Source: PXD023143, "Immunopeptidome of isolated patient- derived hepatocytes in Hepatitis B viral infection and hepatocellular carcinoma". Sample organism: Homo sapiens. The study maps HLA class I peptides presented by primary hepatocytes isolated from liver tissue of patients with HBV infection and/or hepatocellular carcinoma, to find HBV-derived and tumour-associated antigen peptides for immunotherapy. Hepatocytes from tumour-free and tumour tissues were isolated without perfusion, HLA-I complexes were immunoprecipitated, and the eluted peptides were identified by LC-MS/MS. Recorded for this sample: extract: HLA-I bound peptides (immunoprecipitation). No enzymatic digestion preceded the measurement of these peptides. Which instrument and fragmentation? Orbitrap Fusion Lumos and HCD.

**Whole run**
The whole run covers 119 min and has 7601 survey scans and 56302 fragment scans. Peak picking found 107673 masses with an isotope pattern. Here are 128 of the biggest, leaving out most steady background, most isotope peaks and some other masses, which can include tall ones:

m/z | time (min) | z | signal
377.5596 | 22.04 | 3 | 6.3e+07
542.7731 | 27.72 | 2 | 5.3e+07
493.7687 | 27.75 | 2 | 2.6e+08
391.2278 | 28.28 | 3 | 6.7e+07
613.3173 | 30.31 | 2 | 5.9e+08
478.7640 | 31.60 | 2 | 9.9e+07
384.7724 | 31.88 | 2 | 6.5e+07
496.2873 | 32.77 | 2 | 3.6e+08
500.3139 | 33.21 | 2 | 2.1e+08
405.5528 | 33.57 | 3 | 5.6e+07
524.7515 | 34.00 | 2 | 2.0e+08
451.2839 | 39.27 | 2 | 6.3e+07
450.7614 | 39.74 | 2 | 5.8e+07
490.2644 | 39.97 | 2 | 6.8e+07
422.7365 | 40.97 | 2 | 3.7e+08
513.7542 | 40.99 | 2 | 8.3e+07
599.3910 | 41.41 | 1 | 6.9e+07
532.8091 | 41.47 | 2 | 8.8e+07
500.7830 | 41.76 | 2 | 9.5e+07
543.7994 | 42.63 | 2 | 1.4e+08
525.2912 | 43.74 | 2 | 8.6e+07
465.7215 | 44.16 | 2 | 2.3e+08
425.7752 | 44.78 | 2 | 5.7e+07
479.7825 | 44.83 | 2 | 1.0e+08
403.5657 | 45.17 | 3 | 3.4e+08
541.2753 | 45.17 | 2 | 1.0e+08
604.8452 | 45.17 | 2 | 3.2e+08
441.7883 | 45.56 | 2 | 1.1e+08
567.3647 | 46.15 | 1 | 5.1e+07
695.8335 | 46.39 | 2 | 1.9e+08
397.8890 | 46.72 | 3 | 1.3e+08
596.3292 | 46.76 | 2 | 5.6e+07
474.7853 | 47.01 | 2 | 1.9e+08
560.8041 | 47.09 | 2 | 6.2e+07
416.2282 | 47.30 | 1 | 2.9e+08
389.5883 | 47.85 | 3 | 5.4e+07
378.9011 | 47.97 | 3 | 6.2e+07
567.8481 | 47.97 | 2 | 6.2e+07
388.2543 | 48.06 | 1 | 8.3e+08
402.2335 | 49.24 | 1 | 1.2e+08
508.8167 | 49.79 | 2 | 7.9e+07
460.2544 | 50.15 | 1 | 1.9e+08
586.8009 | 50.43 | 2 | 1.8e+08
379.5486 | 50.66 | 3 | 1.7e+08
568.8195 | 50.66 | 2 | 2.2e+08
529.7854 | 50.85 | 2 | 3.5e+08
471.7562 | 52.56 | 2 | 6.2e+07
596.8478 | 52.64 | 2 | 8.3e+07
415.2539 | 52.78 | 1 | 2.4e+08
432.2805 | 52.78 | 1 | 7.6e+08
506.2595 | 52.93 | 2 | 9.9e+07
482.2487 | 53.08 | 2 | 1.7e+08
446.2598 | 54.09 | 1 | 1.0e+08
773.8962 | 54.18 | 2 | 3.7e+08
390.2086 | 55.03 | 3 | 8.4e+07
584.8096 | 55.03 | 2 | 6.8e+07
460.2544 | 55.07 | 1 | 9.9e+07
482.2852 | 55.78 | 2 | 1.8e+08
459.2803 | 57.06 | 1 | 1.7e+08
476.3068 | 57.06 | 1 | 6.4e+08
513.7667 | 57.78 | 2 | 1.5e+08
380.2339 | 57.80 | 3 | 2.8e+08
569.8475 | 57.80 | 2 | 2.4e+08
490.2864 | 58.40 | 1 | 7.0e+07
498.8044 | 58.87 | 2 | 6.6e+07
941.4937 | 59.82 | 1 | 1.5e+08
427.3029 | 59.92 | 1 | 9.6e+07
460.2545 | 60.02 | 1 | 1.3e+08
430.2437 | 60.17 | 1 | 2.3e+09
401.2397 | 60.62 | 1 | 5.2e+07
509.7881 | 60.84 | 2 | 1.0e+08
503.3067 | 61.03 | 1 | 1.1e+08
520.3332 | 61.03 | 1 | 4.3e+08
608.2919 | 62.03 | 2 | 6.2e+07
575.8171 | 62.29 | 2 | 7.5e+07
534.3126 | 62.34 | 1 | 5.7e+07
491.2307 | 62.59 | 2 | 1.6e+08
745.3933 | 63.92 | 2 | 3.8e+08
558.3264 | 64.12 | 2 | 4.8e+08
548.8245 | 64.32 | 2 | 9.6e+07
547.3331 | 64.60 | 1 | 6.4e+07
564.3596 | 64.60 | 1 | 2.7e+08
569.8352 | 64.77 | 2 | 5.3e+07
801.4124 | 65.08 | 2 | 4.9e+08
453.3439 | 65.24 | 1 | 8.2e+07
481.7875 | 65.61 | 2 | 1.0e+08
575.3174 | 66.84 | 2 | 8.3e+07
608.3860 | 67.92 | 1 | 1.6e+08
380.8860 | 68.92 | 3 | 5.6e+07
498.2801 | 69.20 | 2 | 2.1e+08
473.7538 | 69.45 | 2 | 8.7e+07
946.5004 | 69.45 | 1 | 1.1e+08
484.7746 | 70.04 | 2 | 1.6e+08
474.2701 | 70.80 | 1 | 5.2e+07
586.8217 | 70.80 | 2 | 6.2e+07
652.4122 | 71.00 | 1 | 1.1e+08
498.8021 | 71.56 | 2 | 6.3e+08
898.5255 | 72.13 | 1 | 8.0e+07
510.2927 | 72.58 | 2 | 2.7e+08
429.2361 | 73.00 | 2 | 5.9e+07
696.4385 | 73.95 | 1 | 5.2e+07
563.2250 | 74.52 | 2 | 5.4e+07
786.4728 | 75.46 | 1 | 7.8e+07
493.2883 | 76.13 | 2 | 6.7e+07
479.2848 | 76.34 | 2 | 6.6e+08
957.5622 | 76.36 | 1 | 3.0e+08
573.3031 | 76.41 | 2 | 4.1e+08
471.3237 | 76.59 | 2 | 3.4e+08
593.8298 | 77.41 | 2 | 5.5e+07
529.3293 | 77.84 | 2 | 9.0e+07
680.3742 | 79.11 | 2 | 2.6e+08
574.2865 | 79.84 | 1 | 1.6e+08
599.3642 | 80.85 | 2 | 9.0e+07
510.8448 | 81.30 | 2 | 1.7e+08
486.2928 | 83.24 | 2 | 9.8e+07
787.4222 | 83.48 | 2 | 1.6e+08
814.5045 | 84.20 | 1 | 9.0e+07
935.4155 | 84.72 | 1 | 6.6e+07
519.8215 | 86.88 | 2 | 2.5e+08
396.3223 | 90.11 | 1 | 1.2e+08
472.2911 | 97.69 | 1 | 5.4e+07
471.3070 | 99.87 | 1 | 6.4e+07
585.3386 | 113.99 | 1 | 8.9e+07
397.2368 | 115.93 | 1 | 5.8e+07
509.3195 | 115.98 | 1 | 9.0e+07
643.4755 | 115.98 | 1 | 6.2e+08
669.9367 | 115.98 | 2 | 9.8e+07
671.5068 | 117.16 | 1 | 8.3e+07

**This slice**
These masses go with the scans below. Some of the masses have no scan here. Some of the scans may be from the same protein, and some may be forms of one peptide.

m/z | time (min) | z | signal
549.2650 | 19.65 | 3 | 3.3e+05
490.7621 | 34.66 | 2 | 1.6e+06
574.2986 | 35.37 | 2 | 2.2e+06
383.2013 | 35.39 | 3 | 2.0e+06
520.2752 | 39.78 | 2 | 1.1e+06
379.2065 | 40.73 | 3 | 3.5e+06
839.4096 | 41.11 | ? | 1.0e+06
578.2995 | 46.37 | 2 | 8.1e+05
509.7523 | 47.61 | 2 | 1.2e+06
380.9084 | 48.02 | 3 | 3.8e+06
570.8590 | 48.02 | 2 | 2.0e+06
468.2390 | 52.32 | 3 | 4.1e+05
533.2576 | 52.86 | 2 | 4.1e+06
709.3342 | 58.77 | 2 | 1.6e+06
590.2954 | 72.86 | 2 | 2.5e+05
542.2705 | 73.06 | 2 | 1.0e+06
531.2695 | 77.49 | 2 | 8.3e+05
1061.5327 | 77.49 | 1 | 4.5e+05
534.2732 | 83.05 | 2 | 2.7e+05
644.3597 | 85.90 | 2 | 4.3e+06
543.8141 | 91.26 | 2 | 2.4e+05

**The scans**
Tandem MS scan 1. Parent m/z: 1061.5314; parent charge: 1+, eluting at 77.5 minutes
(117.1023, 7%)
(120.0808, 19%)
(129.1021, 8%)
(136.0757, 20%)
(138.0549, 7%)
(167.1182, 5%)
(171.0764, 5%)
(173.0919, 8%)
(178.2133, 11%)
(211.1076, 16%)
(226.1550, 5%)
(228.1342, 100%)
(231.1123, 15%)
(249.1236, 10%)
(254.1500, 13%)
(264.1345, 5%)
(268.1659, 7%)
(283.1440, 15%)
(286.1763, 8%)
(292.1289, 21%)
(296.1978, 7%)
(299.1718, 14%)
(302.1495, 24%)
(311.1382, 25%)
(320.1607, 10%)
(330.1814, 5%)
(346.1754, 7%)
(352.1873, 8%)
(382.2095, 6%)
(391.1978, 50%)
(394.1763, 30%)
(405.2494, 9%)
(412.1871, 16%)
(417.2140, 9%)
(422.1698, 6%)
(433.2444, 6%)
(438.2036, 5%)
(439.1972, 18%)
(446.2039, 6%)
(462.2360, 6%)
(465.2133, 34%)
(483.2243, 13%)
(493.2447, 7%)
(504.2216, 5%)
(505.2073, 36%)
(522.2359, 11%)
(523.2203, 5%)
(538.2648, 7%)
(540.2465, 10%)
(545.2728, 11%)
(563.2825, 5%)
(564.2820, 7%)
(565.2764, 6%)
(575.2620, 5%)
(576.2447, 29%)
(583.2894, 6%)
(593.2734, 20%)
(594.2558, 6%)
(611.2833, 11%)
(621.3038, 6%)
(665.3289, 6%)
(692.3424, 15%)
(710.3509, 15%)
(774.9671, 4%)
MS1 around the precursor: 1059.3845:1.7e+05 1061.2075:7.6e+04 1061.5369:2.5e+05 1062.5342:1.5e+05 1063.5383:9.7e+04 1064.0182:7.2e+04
First choice: VQYFTAIGY [strong, 85%]
Identified fragments:
228.1342	b2
391.1978	b3
394.1763	int YFT-H2O
302.1495	int FTA-H2O
136.0757	Imm-Y
120.0808	Imm-F
439.1972	int QYF
412.1871	int YFT
710.3509	b6
692.3424	b6-H2O
483.2243	int YFTA
320.1607	int FTA
540.2465	int QYFT
352.1873	y3
286.1763	int TAI
268.1659	int TAI-H2O
538.2648	b4
433.2444	int FTAI
621.3038	b5-H2O

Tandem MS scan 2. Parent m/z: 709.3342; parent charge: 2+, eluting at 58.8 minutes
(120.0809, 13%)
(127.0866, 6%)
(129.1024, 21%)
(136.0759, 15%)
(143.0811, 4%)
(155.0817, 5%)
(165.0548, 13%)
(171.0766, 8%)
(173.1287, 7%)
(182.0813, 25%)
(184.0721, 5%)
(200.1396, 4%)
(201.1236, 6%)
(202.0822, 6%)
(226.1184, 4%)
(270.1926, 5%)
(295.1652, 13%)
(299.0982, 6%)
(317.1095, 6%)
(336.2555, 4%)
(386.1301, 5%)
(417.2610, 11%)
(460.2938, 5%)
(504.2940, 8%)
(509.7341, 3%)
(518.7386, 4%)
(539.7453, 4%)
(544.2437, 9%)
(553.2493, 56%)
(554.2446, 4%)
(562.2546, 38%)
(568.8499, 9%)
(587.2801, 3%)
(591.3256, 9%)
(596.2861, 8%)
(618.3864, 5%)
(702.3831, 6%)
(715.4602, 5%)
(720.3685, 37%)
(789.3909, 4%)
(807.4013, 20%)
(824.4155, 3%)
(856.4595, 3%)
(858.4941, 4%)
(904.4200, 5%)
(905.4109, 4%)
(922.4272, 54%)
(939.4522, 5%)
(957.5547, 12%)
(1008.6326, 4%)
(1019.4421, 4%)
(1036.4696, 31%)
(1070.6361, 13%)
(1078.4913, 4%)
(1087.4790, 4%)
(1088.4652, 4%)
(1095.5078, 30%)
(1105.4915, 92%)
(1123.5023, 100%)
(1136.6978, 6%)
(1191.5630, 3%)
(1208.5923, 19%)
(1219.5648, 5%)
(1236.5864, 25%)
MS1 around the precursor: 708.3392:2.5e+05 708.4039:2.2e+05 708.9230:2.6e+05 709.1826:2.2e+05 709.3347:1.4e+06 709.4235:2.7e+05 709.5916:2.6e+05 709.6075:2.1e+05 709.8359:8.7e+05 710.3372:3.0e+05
First choice: RLFSSESDNSLY [very strong, 99%]
Identified fragments:
1123.5023	b10
1105.4915	b10-H2O
553.2493	b10-H2O(2+)
922.4272	b8
562.2546	b10(2+)
720.3685	b6
1036.4696	b9
1095.5078	a10
182.0813	y1
1236.5864	b11
807.4013	b7
1208.5923	a11
136.0759	Imm-Y
295.1652	y2
120.0809	Imm-F
417.2610	b3
591.3256	b5
504.2940	b4
173.1287	int SL-CO
202.0822	int NS
299.0982	int SDN-H2O
201.1236	int SL
317.1095	int SDN
1219.5648	b11-NH3
184.0721	int NS-H2O
270.1926	b2
904.4200	b8-H2O
789.3909	b7-H2O
1019.4421	b9-NH3
518.7386	b9(2+)
509.7341	b9-H2O(2+)

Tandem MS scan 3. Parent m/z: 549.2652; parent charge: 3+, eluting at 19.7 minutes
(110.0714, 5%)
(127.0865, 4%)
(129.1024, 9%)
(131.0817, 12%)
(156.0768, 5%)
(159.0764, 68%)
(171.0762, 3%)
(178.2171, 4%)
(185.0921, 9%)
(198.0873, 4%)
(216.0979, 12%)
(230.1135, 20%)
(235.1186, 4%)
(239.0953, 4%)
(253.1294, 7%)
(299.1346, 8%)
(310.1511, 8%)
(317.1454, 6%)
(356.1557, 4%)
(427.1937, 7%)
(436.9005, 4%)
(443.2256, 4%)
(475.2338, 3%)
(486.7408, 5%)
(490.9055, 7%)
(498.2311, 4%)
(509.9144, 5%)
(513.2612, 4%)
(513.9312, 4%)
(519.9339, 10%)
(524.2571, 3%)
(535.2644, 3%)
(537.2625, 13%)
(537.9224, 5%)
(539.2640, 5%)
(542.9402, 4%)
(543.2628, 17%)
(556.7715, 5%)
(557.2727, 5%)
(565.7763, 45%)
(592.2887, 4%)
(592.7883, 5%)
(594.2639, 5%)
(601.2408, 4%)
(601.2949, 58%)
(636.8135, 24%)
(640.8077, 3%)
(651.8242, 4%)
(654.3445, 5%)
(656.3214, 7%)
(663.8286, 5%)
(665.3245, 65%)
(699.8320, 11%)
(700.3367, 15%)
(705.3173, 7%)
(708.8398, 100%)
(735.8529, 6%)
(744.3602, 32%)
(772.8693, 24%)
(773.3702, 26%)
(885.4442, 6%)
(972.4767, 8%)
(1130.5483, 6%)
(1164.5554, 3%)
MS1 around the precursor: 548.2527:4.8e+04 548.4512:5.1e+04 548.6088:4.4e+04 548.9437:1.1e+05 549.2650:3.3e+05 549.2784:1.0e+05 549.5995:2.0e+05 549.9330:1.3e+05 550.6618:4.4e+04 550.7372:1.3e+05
First choice: ASGAAASSASAAAASAAAAPN [moderate, 70%]
Identified fragments:
159.0764	b2
601.2949	y7
230.1135	y2
543.2628	precursor-H2O(3+)
216.0979	b3
131.0817	a2
972.4767	y12
317.1454	int AASS
885.4442	y11
1130.5483	y14
198.0873	b3-H2O
498.2311	b7-H2O
443.2256	y5

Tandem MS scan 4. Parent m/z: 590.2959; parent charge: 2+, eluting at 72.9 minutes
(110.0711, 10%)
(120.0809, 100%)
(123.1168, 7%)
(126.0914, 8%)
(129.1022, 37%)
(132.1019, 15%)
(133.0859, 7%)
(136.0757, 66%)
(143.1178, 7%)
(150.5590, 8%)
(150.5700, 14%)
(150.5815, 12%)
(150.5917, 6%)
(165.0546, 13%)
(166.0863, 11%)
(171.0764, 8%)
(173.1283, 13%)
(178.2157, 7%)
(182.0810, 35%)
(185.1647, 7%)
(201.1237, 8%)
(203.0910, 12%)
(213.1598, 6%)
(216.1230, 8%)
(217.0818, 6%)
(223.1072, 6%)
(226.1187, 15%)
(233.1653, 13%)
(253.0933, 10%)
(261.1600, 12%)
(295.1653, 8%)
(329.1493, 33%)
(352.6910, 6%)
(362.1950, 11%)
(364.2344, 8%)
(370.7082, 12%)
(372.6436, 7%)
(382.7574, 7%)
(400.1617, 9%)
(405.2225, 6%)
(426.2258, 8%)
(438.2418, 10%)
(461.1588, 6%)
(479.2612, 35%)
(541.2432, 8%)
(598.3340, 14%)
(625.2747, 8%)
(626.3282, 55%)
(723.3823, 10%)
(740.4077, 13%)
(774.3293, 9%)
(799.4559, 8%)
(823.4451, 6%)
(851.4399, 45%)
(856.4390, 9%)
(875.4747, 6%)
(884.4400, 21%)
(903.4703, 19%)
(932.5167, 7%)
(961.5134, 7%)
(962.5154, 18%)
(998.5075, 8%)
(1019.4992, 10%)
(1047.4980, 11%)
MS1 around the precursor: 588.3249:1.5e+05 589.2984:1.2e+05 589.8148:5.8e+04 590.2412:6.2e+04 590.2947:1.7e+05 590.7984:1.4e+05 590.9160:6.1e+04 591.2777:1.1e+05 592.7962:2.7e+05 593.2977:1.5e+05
First choice: IIHDFPQFY [very strong, 99%]
Identified fragments:
120.0809	Imm-F
136.0757	Imm-Y
626.3282	b5
851.4399	b7
182.0810	y1
479.2612	b4
329.1493	y2
226.1187	int PQ
598.3340	a5
362.1950	b6(2+)
110.0711	Imm-H
723.3823	b6
253.0933	int HD
400.1617	int HDF
426.2258	b7(2+)
998.5075	b8
364.2344	b3
823.4451	a7

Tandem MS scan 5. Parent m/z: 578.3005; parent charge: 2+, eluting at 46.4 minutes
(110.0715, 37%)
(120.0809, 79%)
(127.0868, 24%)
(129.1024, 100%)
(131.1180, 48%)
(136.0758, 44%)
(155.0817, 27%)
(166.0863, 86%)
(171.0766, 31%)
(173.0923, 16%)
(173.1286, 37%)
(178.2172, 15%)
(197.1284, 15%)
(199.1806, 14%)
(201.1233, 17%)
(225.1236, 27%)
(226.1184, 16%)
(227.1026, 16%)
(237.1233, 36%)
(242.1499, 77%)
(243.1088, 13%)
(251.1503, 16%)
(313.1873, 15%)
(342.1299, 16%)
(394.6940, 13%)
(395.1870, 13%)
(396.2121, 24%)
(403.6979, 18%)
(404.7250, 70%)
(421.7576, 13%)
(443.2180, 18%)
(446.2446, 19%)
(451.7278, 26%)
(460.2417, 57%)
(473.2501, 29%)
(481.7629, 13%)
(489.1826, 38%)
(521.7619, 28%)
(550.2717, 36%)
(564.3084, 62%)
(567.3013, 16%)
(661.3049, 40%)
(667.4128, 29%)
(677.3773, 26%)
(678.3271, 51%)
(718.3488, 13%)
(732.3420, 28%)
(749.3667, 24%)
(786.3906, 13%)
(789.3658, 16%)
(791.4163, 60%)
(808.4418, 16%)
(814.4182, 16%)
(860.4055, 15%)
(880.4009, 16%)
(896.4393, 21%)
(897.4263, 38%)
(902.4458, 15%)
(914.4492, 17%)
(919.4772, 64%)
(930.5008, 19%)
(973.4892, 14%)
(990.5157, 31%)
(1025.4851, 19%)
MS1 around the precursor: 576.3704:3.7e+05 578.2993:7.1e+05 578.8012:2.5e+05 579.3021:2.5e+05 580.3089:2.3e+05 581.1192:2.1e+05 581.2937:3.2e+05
First choice: LQQGHLNQAF [very strong, 99%]
Identified fragments:
166.0863	y1
120.0809	Imm-F
242.1499	b2
919.4772	b8
791.4163	b7
460.2417	b8(2+)
897.4263	y8-NH3
110.0715	Imm-H
237.1233	y2
990.5157	b9
521.7619	y9(2+)
225.1236	b2-NH3
451.7278	b8-NH3(2+)
677.3773	b6
396.2121	b7(2+)
1025.4851	y9-NH3
914.4492	y8
251.1503	int HL
902.4458	b8-NH3
973.4892	b9-NH3
243.1088	int NQ
786.3906	y7

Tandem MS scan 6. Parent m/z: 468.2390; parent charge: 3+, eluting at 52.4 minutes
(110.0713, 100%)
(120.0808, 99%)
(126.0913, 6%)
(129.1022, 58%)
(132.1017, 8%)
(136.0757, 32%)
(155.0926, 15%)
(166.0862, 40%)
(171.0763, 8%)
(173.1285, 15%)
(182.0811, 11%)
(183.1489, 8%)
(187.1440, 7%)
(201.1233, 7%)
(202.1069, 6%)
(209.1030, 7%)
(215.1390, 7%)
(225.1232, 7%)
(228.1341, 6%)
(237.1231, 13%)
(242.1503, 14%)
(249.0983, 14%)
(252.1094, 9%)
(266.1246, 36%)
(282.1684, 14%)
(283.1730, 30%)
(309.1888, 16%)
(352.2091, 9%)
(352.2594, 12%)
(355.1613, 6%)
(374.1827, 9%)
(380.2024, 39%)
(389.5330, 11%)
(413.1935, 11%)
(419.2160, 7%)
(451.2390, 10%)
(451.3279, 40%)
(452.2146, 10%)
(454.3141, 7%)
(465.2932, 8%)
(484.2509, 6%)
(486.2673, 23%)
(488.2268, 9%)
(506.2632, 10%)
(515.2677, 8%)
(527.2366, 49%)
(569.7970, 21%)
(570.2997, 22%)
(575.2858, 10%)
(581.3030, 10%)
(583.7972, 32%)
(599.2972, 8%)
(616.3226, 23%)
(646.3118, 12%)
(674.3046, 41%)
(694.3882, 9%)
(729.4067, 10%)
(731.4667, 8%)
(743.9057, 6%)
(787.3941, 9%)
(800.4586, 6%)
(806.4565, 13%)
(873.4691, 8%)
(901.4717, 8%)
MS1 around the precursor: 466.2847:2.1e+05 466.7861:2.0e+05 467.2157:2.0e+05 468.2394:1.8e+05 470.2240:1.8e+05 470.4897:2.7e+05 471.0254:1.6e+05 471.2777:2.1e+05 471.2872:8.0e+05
First choice: HQFNFIKNHAF [very strong, 99%]
Identified fragments:
110.0713	Imm-H
120.0808	Imm-F
527.2366	b4
674.3046	b5
166.0862	y1
380.2024	int KNH
266.1246	b2
583.7972	b9(2+)
616.3226	y5
249.0983	b2-NH3
237.1231	y2
646.3118	a5
413.1935	b3
575.2858	b9-NH3(2+)
506.2632	b8-H2O(2+)
451.2390	int KNHA
729.4067	y6
787.3941	b6
488.2268	y4
252.1094	int NH
374.1827	y3
599.2972	y5-NH3
515.2677	b8(2+)
209.1030	int HA

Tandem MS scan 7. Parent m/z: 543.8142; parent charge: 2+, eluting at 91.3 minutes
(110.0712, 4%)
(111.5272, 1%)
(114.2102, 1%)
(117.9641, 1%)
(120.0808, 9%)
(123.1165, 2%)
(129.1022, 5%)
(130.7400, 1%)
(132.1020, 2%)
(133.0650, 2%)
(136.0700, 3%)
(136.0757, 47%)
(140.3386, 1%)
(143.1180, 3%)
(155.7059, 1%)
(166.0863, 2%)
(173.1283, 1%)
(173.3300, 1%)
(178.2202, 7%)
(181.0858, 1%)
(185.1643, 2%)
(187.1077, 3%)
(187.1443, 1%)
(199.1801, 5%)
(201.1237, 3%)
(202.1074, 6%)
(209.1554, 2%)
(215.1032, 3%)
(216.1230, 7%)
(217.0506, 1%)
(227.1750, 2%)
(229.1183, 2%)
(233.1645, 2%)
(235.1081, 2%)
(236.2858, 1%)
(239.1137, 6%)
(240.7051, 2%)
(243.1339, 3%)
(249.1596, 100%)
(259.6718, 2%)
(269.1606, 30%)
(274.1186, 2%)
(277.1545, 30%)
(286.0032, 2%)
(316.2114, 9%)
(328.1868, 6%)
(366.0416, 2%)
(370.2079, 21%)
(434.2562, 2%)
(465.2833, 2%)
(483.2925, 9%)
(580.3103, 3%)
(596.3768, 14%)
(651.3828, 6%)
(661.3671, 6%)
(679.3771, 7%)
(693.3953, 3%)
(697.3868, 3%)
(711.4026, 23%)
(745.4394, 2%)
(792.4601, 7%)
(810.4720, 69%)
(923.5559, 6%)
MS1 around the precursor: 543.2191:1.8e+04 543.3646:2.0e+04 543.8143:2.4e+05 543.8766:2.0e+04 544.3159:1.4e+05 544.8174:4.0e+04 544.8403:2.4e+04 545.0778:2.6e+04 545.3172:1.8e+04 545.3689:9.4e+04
First choice: YIVDLLTHL [very strong, 99%]
Identified fragments:
249.1596	a2
810.4720	y7
136.0757	Imm-Y
277.1545	b2
269.1606	y2
711.4026	y6
370.2079	y3
596.3768	y5
483.2925	y4
792.4601	y7-H2O
239.1137	int TH
923.5559	y8
328.1868	int IVD
199.1801	int LL-CO
110.0712	Imm-H
187.1077	int VD-CO
215.1032	int VD
201.1237	int DL-CO
693.3953	y6-H2O
132.1020	y1
465.2833	y4-H2O
227.1750	int LL
229.1183	int DL

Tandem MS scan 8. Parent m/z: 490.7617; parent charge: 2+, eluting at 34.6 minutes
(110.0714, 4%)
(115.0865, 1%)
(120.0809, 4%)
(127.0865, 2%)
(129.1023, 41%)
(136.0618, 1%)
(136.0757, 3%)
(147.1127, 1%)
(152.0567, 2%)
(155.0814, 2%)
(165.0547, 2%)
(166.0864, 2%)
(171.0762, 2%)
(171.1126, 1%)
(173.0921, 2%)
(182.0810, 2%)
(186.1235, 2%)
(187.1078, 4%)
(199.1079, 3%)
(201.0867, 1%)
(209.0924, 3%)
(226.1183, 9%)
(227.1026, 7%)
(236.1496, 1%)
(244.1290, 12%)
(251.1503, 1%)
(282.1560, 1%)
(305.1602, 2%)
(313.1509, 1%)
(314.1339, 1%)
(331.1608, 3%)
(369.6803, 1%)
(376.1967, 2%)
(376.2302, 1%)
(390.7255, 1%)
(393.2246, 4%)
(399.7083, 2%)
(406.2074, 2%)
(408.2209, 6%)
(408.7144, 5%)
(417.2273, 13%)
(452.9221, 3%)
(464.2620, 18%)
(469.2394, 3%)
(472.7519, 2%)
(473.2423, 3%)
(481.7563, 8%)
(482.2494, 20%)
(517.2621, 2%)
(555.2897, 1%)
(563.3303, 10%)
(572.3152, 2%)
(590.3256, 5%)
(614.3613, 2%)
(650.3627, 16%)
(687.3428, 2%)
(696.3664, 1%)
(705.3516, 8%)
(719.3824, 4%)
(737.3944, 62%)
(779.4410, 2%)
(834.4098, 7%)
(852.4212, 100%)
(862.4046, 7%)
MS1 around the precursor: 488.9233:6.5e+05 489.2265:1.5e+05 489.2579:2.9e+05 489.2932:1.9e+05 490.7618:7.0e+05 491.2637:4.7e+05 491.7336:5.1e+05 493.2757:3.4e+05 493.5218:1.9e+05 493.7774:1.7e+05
First choice: KDSSVAARF [very strong, 99%]
Identified fragments:
852.4212	y8
737.3944	y7
482.2494	precursor-NH3(2+)
464.2620	y4
650.3627	y6
244.1290	b2
563.3303	y5
226.1183	b2-H2O
481.7563	precursor-H2O(2+)
227.1026	b2-NH3
834.4098	y8-H2O
408.2209	b8(2+)
187.1078	int SV
393.2246	y3
120.0809	Imm-F
719.3824	y7-H2O
331.1608	b3
305.1602	y2-NH3
399.7083	b8-NH3(2+)
166.0864	y1
376.1967	y3-NH3
517.2621	b5
313.1509	b3-H2O
171.1126	int VA
201.0867	b4-NH3(2+)
314.1339	b3-NH3

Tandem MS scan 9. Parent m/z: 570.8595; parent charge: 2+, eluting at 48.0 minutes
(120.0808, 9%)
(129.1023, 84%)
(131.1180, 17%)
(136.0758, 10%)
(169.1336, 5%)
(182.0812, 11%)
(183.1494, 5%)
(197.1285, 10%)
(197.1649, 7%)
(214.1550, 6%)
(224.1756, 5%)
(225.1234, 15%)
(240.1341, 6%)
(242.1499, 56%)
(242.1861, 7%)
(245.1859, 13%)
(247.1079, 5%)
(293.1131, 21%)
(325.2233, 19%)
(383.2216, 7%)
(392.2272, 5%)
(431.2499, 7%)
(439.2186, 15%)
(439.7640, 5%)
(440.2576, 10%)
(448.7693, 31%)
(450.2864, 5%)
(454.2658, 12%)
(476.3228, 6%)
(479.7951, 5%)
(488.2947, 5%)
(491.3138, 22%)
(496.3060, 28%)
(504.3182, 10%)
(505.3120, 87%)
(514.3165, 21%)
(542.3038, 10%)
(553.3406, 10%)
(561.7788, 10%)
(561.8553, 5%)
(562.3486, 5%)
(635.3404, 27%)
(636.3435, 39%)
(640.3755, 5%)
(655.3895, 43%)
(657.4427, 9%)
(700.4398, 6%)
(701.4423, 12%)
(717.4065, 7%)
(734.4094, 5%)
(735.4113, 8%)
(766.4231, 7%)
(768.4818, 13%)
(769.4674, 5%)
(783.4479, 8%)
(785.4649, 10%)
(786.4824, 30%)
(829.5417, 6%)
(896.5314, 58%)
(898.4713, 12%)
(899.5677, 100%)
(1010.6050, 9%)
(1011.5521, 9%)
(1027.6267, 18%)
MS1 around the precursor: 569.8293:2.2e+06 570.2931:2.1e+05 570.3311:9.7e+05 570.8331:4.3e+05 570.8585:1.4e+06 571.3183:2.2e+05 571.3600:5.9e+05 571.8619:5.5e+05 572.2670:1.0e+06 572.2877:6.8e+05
First choice: IQIERQKIL [very strong, 99%]
Identified fragments:
899.5677	y7
505.3120	b8(2+)
896.5314	b7
242.1499	b2
448.7693	b7(2+)
786.4824	y6
496.3060	b8-H2O(2+)
514.3165	y8(2+)
1027.6267	y8
225.1234	b2-NH3
245.1859	y2
542.3038	int ERQK
440.2576	b7-NH3(2+)
1010.6050	y8-NH3
657.4427	y5
242.1861	int KI
214.1550	a2
439.7640	b7-H2O(2+)
640.3755	b5
561.8553	precursor-H2O(2+)
562.3486	precursor-NH3(2+)
450.2864	y7(2+)

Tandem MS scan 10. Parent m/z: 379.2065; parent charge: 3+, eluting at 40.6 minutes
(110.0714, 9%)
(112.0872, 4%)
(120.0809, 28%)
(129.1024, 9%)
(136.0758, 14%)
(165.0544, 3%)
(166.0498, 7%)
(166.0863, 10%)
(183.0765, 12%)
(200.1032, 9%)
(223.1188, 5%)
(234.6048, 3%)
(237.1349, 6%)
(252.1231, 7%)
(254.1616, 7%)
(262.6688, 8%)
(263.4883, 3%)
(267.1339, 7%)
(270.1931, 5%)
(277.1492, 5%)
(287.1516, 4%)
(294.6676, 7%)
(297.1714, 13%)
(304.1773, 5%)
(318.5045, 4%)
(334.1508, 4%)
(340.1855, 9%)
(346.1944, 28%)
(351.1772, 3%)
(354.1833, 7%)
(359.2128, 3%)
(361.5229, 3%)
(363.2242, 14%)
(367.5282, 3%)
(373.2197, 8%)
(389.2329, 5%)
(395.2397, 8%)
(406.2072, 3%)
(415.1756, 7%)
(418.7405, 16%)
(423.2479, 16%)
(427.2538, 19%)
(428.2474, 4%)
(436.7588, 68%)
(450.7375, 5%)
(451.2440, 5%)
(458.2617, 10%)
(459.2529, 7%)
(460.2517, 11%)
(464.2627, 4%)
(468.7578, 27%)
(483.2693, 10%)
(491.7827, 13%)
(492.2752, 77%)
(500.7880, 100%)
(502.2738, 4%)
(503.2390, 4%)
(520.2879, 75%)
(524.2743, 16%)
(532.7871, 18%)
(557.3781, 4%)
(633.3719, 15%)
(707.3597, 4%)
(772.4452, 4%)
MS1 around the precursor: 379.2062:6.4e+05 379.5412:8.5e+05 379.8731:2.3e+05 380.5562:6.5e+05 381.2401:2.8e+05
First choice: AQM[+15.9949]RLPRTF [very strong, 99%]
Identified fragments:
500.7880	y8-CH4SO(2+)
520.2879	y4
436.7588	y7-CH4SO(2+)
120.0809	Imm-F
468.7578	y7(2+)
532.7871	y8(2+)
524.2743	y8-NH3(2+)
633.3719	y5
183.0765	b2-NH3
166.0863	y1
200.1032	b2
395.2397	y6(2+)
267.1339	y2
252.1231	b4(2+)
772.4452	y6-NH3
503.2390	b4
502.2738	y4-H2O
112.0872	Imm-R-NH3
406.2072	y3-NH3

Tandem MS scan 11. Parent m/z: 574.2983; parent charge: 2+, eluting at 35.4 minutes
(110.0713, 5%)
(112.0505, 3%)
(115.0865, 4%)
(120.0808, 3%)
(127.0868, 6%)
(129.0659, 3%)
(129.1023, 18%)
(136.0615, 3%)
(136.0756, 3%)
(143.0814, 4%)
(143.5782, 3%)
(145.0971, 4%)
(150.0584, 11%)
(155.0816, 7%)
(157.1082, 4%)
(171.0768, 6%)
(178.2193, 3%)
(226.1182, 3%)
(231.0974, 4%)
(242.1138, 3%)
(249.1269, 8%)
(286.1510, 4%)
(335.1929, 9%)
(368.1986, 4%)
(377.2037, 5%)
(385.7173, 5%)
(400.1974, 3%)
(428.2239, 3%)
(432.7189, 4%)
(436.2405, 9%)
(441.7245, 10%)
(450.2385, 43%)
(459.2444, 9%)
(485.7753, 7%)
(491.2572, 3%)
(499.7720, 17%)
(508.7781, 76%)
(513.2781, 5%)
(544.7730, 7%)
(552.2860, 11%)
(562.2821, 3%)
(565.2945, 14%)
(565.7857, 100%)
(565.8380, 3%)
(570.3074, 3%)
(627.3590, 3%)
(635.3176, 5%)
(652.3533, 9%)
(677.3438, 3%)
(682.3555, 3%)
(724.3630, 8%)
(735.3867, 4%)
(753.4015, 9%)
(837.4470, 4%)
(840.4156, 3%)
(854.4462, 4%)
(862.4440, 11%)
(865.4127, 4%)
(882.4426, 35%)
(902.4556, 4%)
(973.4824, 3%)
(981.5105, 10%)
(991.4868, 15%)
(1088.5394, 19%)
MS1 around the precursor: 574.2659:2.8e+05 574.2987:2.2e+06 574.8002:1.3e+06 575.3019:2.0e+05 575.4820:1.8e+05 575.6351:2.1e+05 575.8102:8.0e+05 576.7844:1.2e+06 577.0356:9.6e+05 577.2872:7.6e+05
First choice: RENIRTEVM [very strong, 99%]
Identified fragments:
565.7857	precursor-NH3(2+)
450.2385	b7(2+)
882.4426	b7-NH3
499.7720	b8(2+)
991.4868	y8
565.2945	precursor-H2O(2+)
862.4440	y7
150.0584	y1
441.7245	b7-NH3(2+)
981.5105	b8-NH3
335.1929	b5(2+)
753.4015	b6-NH3
652.3533	b5-NH3
249.1269	y2
635.3176	y5
385.7173	b6(2+)
377.2037	b6-NH3(2+)
513.2781	b4
231.0974	int TE
286.1510	b2
491.2572	b8-NH3(2+)
973.4824	y8-H2O
400.1974	b3

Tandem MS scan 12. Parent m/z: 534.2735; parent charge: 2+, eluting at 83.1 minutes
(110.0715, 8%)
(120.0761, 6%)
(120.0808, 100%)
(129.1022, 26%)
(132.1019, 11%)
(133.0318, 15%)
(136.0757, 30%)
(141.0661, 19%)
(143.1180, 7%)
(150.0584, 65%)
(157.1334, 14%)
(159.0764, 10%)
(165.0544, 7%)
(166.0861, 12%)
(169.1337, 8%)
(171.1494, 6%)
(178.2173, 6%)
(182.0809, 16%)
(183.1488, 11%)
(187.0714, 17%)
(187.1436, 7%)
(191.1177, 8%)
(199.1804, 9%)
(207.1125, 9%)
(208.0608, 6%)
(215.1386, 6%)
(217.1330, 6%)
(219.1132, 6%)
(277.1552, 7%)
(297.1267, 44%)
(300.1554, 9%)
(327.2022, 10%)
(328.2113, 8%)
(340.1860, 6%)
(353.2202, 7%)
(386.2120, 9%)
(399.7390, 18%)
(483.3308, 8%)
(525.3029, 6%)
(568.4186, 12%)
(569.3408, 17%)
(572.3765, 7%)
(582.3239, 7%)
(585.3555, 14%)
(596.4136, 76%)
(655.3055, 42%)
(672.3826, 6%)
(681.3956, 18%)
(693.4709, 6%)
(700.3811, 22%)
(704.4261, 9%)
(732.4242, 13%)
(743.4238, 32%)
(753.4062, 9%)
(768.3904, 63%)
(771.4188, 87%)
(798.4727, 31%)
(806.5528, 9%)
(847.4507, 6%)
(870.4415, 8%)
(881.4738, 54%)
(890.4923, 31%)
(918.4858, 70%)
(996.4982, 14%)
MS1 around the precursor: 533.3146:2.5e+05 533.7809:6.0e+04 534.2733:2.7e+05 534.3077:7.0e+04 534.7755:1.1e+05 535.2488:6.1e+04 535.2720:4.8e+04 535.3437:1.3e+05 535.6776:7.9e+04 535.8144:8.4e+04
First choice: ADLIRMAFM [very strong, 99%]
Identified fragments:
120.0808	Imm-F
771.4188	b7
918.4858	b8
150.0584	y1
768.3904	y6
881.4738	y7
297.1267	y2
655.3055	y5
743.4238	a7
890.4923	a8
700.3811	b6
187.0714	b2
569.3408	b5
996.4982	y8
159.0764	a2
300.1554	b3
386.2120	b7(2+)
753.4062	b7-H2O
191.1177	int AF-CO
219.1132	int AF
672.3826	a6

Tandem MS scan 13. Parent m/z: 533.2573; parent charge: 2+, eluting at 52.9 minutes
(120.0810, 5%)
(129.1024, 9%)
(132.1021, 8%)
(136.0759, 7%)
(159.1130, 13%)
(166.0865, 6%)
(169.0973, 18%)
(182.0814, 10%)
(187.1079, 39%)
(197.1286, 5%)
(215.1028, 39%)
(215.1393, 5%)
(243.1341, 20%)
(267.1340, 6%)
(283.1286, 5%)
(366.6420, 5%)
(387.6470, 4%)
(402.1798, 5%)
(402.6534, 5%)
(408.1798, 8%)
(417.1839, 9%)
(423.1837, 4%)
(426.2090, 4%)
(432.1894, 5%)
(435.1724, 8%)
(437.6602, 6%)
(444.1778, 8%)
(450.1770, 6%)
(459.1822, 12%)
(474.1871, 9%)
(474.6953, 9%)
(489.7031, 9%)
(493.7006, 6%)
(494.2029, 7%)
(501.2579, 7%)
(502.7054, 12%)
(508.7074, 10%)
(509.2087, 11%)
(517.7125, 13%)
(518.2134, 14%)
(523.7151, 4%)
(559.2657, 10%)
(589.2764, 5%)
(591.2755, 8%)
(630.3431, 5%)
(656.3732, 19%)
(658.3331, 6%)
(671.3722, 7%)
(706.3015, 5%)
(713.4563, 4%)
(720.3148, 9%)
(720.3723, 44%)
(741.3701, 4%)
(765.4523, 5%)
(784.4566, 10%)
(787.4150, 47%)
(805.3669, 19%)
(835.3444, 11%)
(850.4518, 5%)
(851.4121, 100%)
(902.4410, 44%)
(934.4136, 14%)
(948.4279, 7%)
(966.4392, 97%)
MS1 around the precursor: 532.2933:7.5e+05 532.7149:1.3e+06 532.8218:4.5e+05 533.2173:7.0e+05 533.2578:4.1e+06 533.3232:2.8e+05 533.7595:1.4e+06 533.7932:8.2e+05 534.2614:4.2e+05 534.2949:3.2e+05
First choice: VDMGRVM[+15.9949]EL [very strong, 99%]
Identified fragments:
851.4121	y7
966.4392	y8
787.4150	y7-CH4SO
720.3723	y6
902.4410	y8-CH4SO
187.1079	a2
215.1028	b2
243.1341	y2-H2O
656.3732	y6-CH4SO
805.3669	b7
934.4136	b8
559.2657	b5
132.1021	y1
408.1798	y3
501.2579	precursor-CH4SO(2+)
948.4279	y8-H2O
658.3331	b6
630.3431	a6
426.2090	y7(2+)
741.3701	b7-CH4SO

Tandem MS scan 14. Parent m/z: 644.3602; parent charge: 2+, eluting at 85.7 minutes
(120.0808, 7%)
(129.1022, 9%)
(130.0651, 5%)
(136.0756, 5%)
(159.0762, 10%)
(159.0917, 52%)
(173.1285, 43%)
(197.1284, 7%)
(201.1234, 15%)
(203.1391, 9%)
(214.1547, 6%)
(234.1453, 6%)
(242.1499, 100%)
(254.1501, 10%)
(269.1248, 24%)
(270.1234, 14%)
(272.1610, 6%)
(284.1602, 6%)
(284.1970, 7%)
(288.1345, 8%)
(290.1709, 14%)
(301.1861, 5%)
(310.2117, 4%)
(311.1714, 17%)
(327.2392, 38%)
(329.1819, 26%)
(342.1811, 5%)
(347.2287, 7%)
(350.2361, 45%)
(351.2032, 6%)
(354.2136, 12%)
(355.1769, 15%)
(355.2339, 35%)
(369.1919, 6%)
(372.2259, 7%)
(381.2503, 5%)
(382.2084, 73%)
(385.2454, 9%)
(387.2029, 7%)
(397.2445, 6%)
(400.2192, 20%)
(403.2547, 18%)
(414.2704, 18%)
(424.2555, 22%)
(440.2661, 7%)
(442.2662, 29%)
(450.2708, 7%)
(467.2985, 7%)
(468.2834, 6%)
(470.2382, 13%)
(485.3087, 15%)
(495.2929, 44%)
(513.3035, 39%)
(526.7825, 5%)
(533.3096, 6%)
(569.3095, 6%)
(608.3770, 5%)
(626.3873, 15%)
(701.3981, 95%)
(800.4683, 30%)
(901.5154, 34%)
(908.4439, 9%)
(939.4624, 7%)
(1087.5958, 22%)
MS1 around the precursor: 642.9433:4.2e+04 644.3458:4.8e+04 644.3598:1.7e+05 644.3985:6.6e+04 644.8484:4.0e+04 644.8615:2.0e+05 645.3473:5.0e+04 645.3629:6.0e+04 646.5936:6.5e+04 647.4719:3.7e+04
First choice: SLWTVPAWISK [very strong, 99%]
Identified fragments:
701.3981	y6
159.0917	Imm-W
173.1285	a2
901.5154	y8
800.4683	y7
1087.5958	y9
201.1234	b2
355.1769	int PAW
470.2382	b4-H2O
129.1022	y1-H2O
347.2287	y3
387.2029	b3
234.1453	y2
569.3095	b5-H2O
369.1919	b3-H2O
533.3096	y4
351.2032	y6(2+)

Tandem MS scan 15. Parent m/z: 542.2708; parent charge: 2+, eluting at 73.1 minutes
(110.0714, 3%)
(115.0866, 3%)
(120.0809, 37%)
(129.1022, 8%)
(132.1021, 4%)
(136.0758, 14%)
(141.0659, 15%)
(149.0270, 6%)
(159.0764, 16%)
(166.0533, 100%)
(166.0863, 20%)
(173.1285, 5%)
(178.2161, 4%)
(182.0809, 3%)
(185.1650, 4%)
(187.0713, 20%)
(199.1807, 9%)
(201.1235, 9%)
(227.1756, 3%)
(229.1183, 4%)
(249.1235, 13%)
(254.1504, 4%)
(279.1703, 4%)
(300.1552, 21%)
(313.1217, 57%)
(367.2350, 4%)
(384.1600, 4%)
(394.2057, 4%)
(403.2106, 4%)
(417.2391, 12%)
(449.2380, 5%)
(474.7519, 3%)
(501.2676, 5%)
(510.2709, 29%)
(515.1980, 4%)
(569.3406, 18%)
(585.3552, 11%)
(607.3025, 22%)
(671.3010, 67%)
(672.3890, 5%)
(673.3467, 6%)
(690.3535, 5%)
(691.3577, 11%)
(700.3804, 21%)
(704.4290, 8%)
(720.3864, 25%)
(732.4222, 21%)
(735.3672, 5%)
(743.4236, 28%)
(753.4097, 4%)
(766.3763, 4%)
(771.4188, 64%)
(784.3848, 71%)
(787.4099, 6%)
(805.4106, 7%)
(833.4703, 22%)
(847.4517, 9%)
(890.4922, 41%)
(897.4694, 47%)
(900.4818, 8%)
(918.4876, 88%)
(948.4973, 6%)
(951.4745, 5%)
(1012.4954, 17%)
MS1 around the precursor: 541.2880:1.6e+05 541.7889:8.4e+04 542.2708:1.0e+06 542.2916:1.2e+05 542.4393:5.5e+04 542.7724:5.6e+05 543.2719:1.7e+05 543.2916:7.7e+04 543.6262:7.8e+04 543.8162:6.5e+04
Relative to scan 12, the neutral mass is about 15.99 Da heavier. Shared peaks include scan 12's b2, b3, b5, b6, b7 and b8. Moved by the same mass: scan 12's y1 to 166.0533, y2 to 313.1217, y5 to 671.3010, y6 to 784.3848, y7 to 897.4694.
First choice: ADLIRMAFM[+15.9949] [very strong, 99%]
Identified fragments:
166.0533	y1
918.4876	b8
784.3848	y6
671.3010	y5
771.4188	b7
313.1217	y2
897.4694	y7
890.4922	a8
120.0809	Imm-F
510.2709	precursor-CH4SO(2+)
743.4236	a7
720.3864	y6-CH4SO
607.3025	y5-CH4SO
833.4703	y7-CH4SO
700.3804	b6
300.1552	b3
187.0713	b2
569.3406	b5
1012.4954	y8
159.0764	a2
249.1235	y2-CH4SO
417.2391	y7-CH4SO(2+)
199.1807	int LI-CO
201.1235	int DL-CO
900.4818	b8-H2O
948.4973	y8-CH4SO
672.3890	a6
449.2380	y7(2+)
753.4097	b7-H2O
229.1183	int DL
515.1980	y4
384.1600	y3
227.1756	int LI

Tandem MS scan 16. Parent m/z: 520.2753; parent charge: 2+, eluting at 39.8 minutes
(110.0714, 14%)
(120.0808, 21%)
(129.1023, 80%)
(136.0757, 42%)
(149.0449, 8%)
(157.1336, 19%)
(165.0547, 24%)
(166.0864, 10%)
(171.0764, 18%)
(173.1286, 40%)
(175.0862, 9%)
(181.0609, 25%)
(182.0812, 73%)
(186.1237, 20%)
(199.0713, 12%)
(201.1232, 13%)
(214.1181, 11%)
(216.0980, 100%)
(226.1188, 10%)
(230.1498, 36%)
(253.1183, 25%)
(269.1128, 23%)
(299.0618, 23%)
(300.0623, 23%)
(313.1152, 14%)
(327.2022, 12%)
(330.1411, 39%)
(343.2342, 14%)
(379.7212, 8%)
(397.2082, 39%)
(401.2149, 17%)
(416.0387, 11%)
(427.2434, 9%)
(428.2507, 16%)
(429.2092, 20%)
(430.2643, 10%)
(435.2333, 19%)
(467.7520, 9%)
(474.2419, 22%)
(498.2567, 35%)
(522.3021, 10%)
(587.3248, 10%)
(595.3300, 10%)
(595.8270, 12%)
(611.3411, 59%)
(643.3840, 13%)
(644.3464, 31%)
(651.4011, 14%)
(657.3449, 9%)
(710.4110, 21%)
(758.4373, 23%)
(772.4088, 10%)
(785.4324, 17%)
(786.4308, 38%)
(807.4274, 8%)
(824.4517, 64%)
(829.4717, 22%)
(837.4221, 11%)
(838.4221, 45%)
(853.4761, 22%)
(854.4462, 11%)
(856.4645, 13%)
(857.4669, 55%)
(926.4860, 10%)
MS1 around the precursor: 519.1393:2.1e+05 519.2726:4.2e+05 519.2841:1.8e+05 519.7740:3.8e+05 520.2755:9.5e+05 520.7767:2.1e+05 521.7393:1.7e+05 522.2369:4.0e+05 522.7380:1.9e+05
First choice: SQNVLTKSY [very strong, 99%]
Identified fragments:
216.0980	b2
182.0812	y1
824.4517	y7
611.3411	y5
136.0757	Imm-Y
397.2082	y3
330.1411	b3
498.2567	y4
269.1128	y2
710.4110	y6
429.2092	b4
401.2149	a4
428.2507	int NVLT
313.1152	b3-NH3
343.2342	int LTK
199.0713	b2-NH3
327.2022	int NVL
430.2643	int LTKS
467.7520	y8-H2O(2+)
807.4274	y7-NH3

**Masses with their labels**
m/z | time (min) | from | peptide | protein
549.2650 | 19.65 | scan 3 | ASGAAASSASAAAASAAAAPN (uncertain) | RCOR1, if the peptide is right
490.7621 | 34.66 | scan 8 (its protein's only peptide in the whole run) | KDSSVAARF | NUDT21 (rests on one peptide)
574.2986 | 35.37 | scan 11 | RENIRTEVM | GAMT
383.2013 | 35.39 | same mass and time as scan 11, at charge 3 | RENIRTEVM | GAMT
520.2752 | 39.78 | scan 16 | SQNVLTKSY | MPEG1
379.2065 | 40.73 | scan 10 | AQM[+15.9949]RLPRTF | ABCG8
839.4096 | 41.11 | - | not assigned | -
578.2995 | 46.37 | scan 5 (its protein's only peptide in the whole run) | LQQGHLNQAF | EDC4 (rests on one peptide)
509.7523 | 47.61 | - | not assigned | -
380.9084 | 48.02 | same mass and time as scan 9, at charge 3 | IQIERQKIL | TRIM22
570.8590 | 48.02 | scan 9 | IQIERQKIL | TRIM22
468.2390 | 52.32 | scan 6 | HQFNFIKNHAF | GAMT
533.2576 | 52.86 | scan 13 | VDMGRVM[+15.9949]EL | MPEG1
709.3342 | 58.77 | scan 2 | RLFSSESDNSLY | ABCG8
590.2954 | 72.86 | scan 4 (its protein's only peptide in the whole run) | IIHDFPQFY | RPA3 (rests on one peptide)
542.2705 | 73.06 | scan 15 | ADLIRMAFM[+15.9949] | HEATR5A
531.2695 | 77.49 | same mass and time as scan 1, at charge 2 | VQYFTAIGY | ABCG8
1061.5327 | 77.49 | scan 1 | VQYFTAIGY | ABCG8
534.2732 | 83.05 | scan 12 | ADLIRMAFM | HEATR5A
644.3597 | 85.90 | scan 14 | SLWTVPAWISK | ABCG8
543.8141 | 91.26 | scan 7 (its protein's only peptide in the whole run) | YIVDLLTHL | GFOD2 (rests on one peptide)

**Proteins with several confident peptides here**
- Scans 1, 2, 10 and 14: 4 peptides of ATP-binding cassette sub-family G member 8 (ABCG8, Q9H221). These scans cover residues 26-37, 171-179, 301-309 and 582-592 of its 673 residues.
- Scans 6 and 11: 2 peptides of Guanidinoacetate N-methyltransferase (GAMT, Q14353). These scans cover residues 147-157 and 204-212 of its 236 residues.
- Scans 13 and 16: 2 peptides of Macrophage-expressed gene 1 protein (MPEG1, Q2M385). These scans cover residues 57-65 and 258-266 of its 716 residues.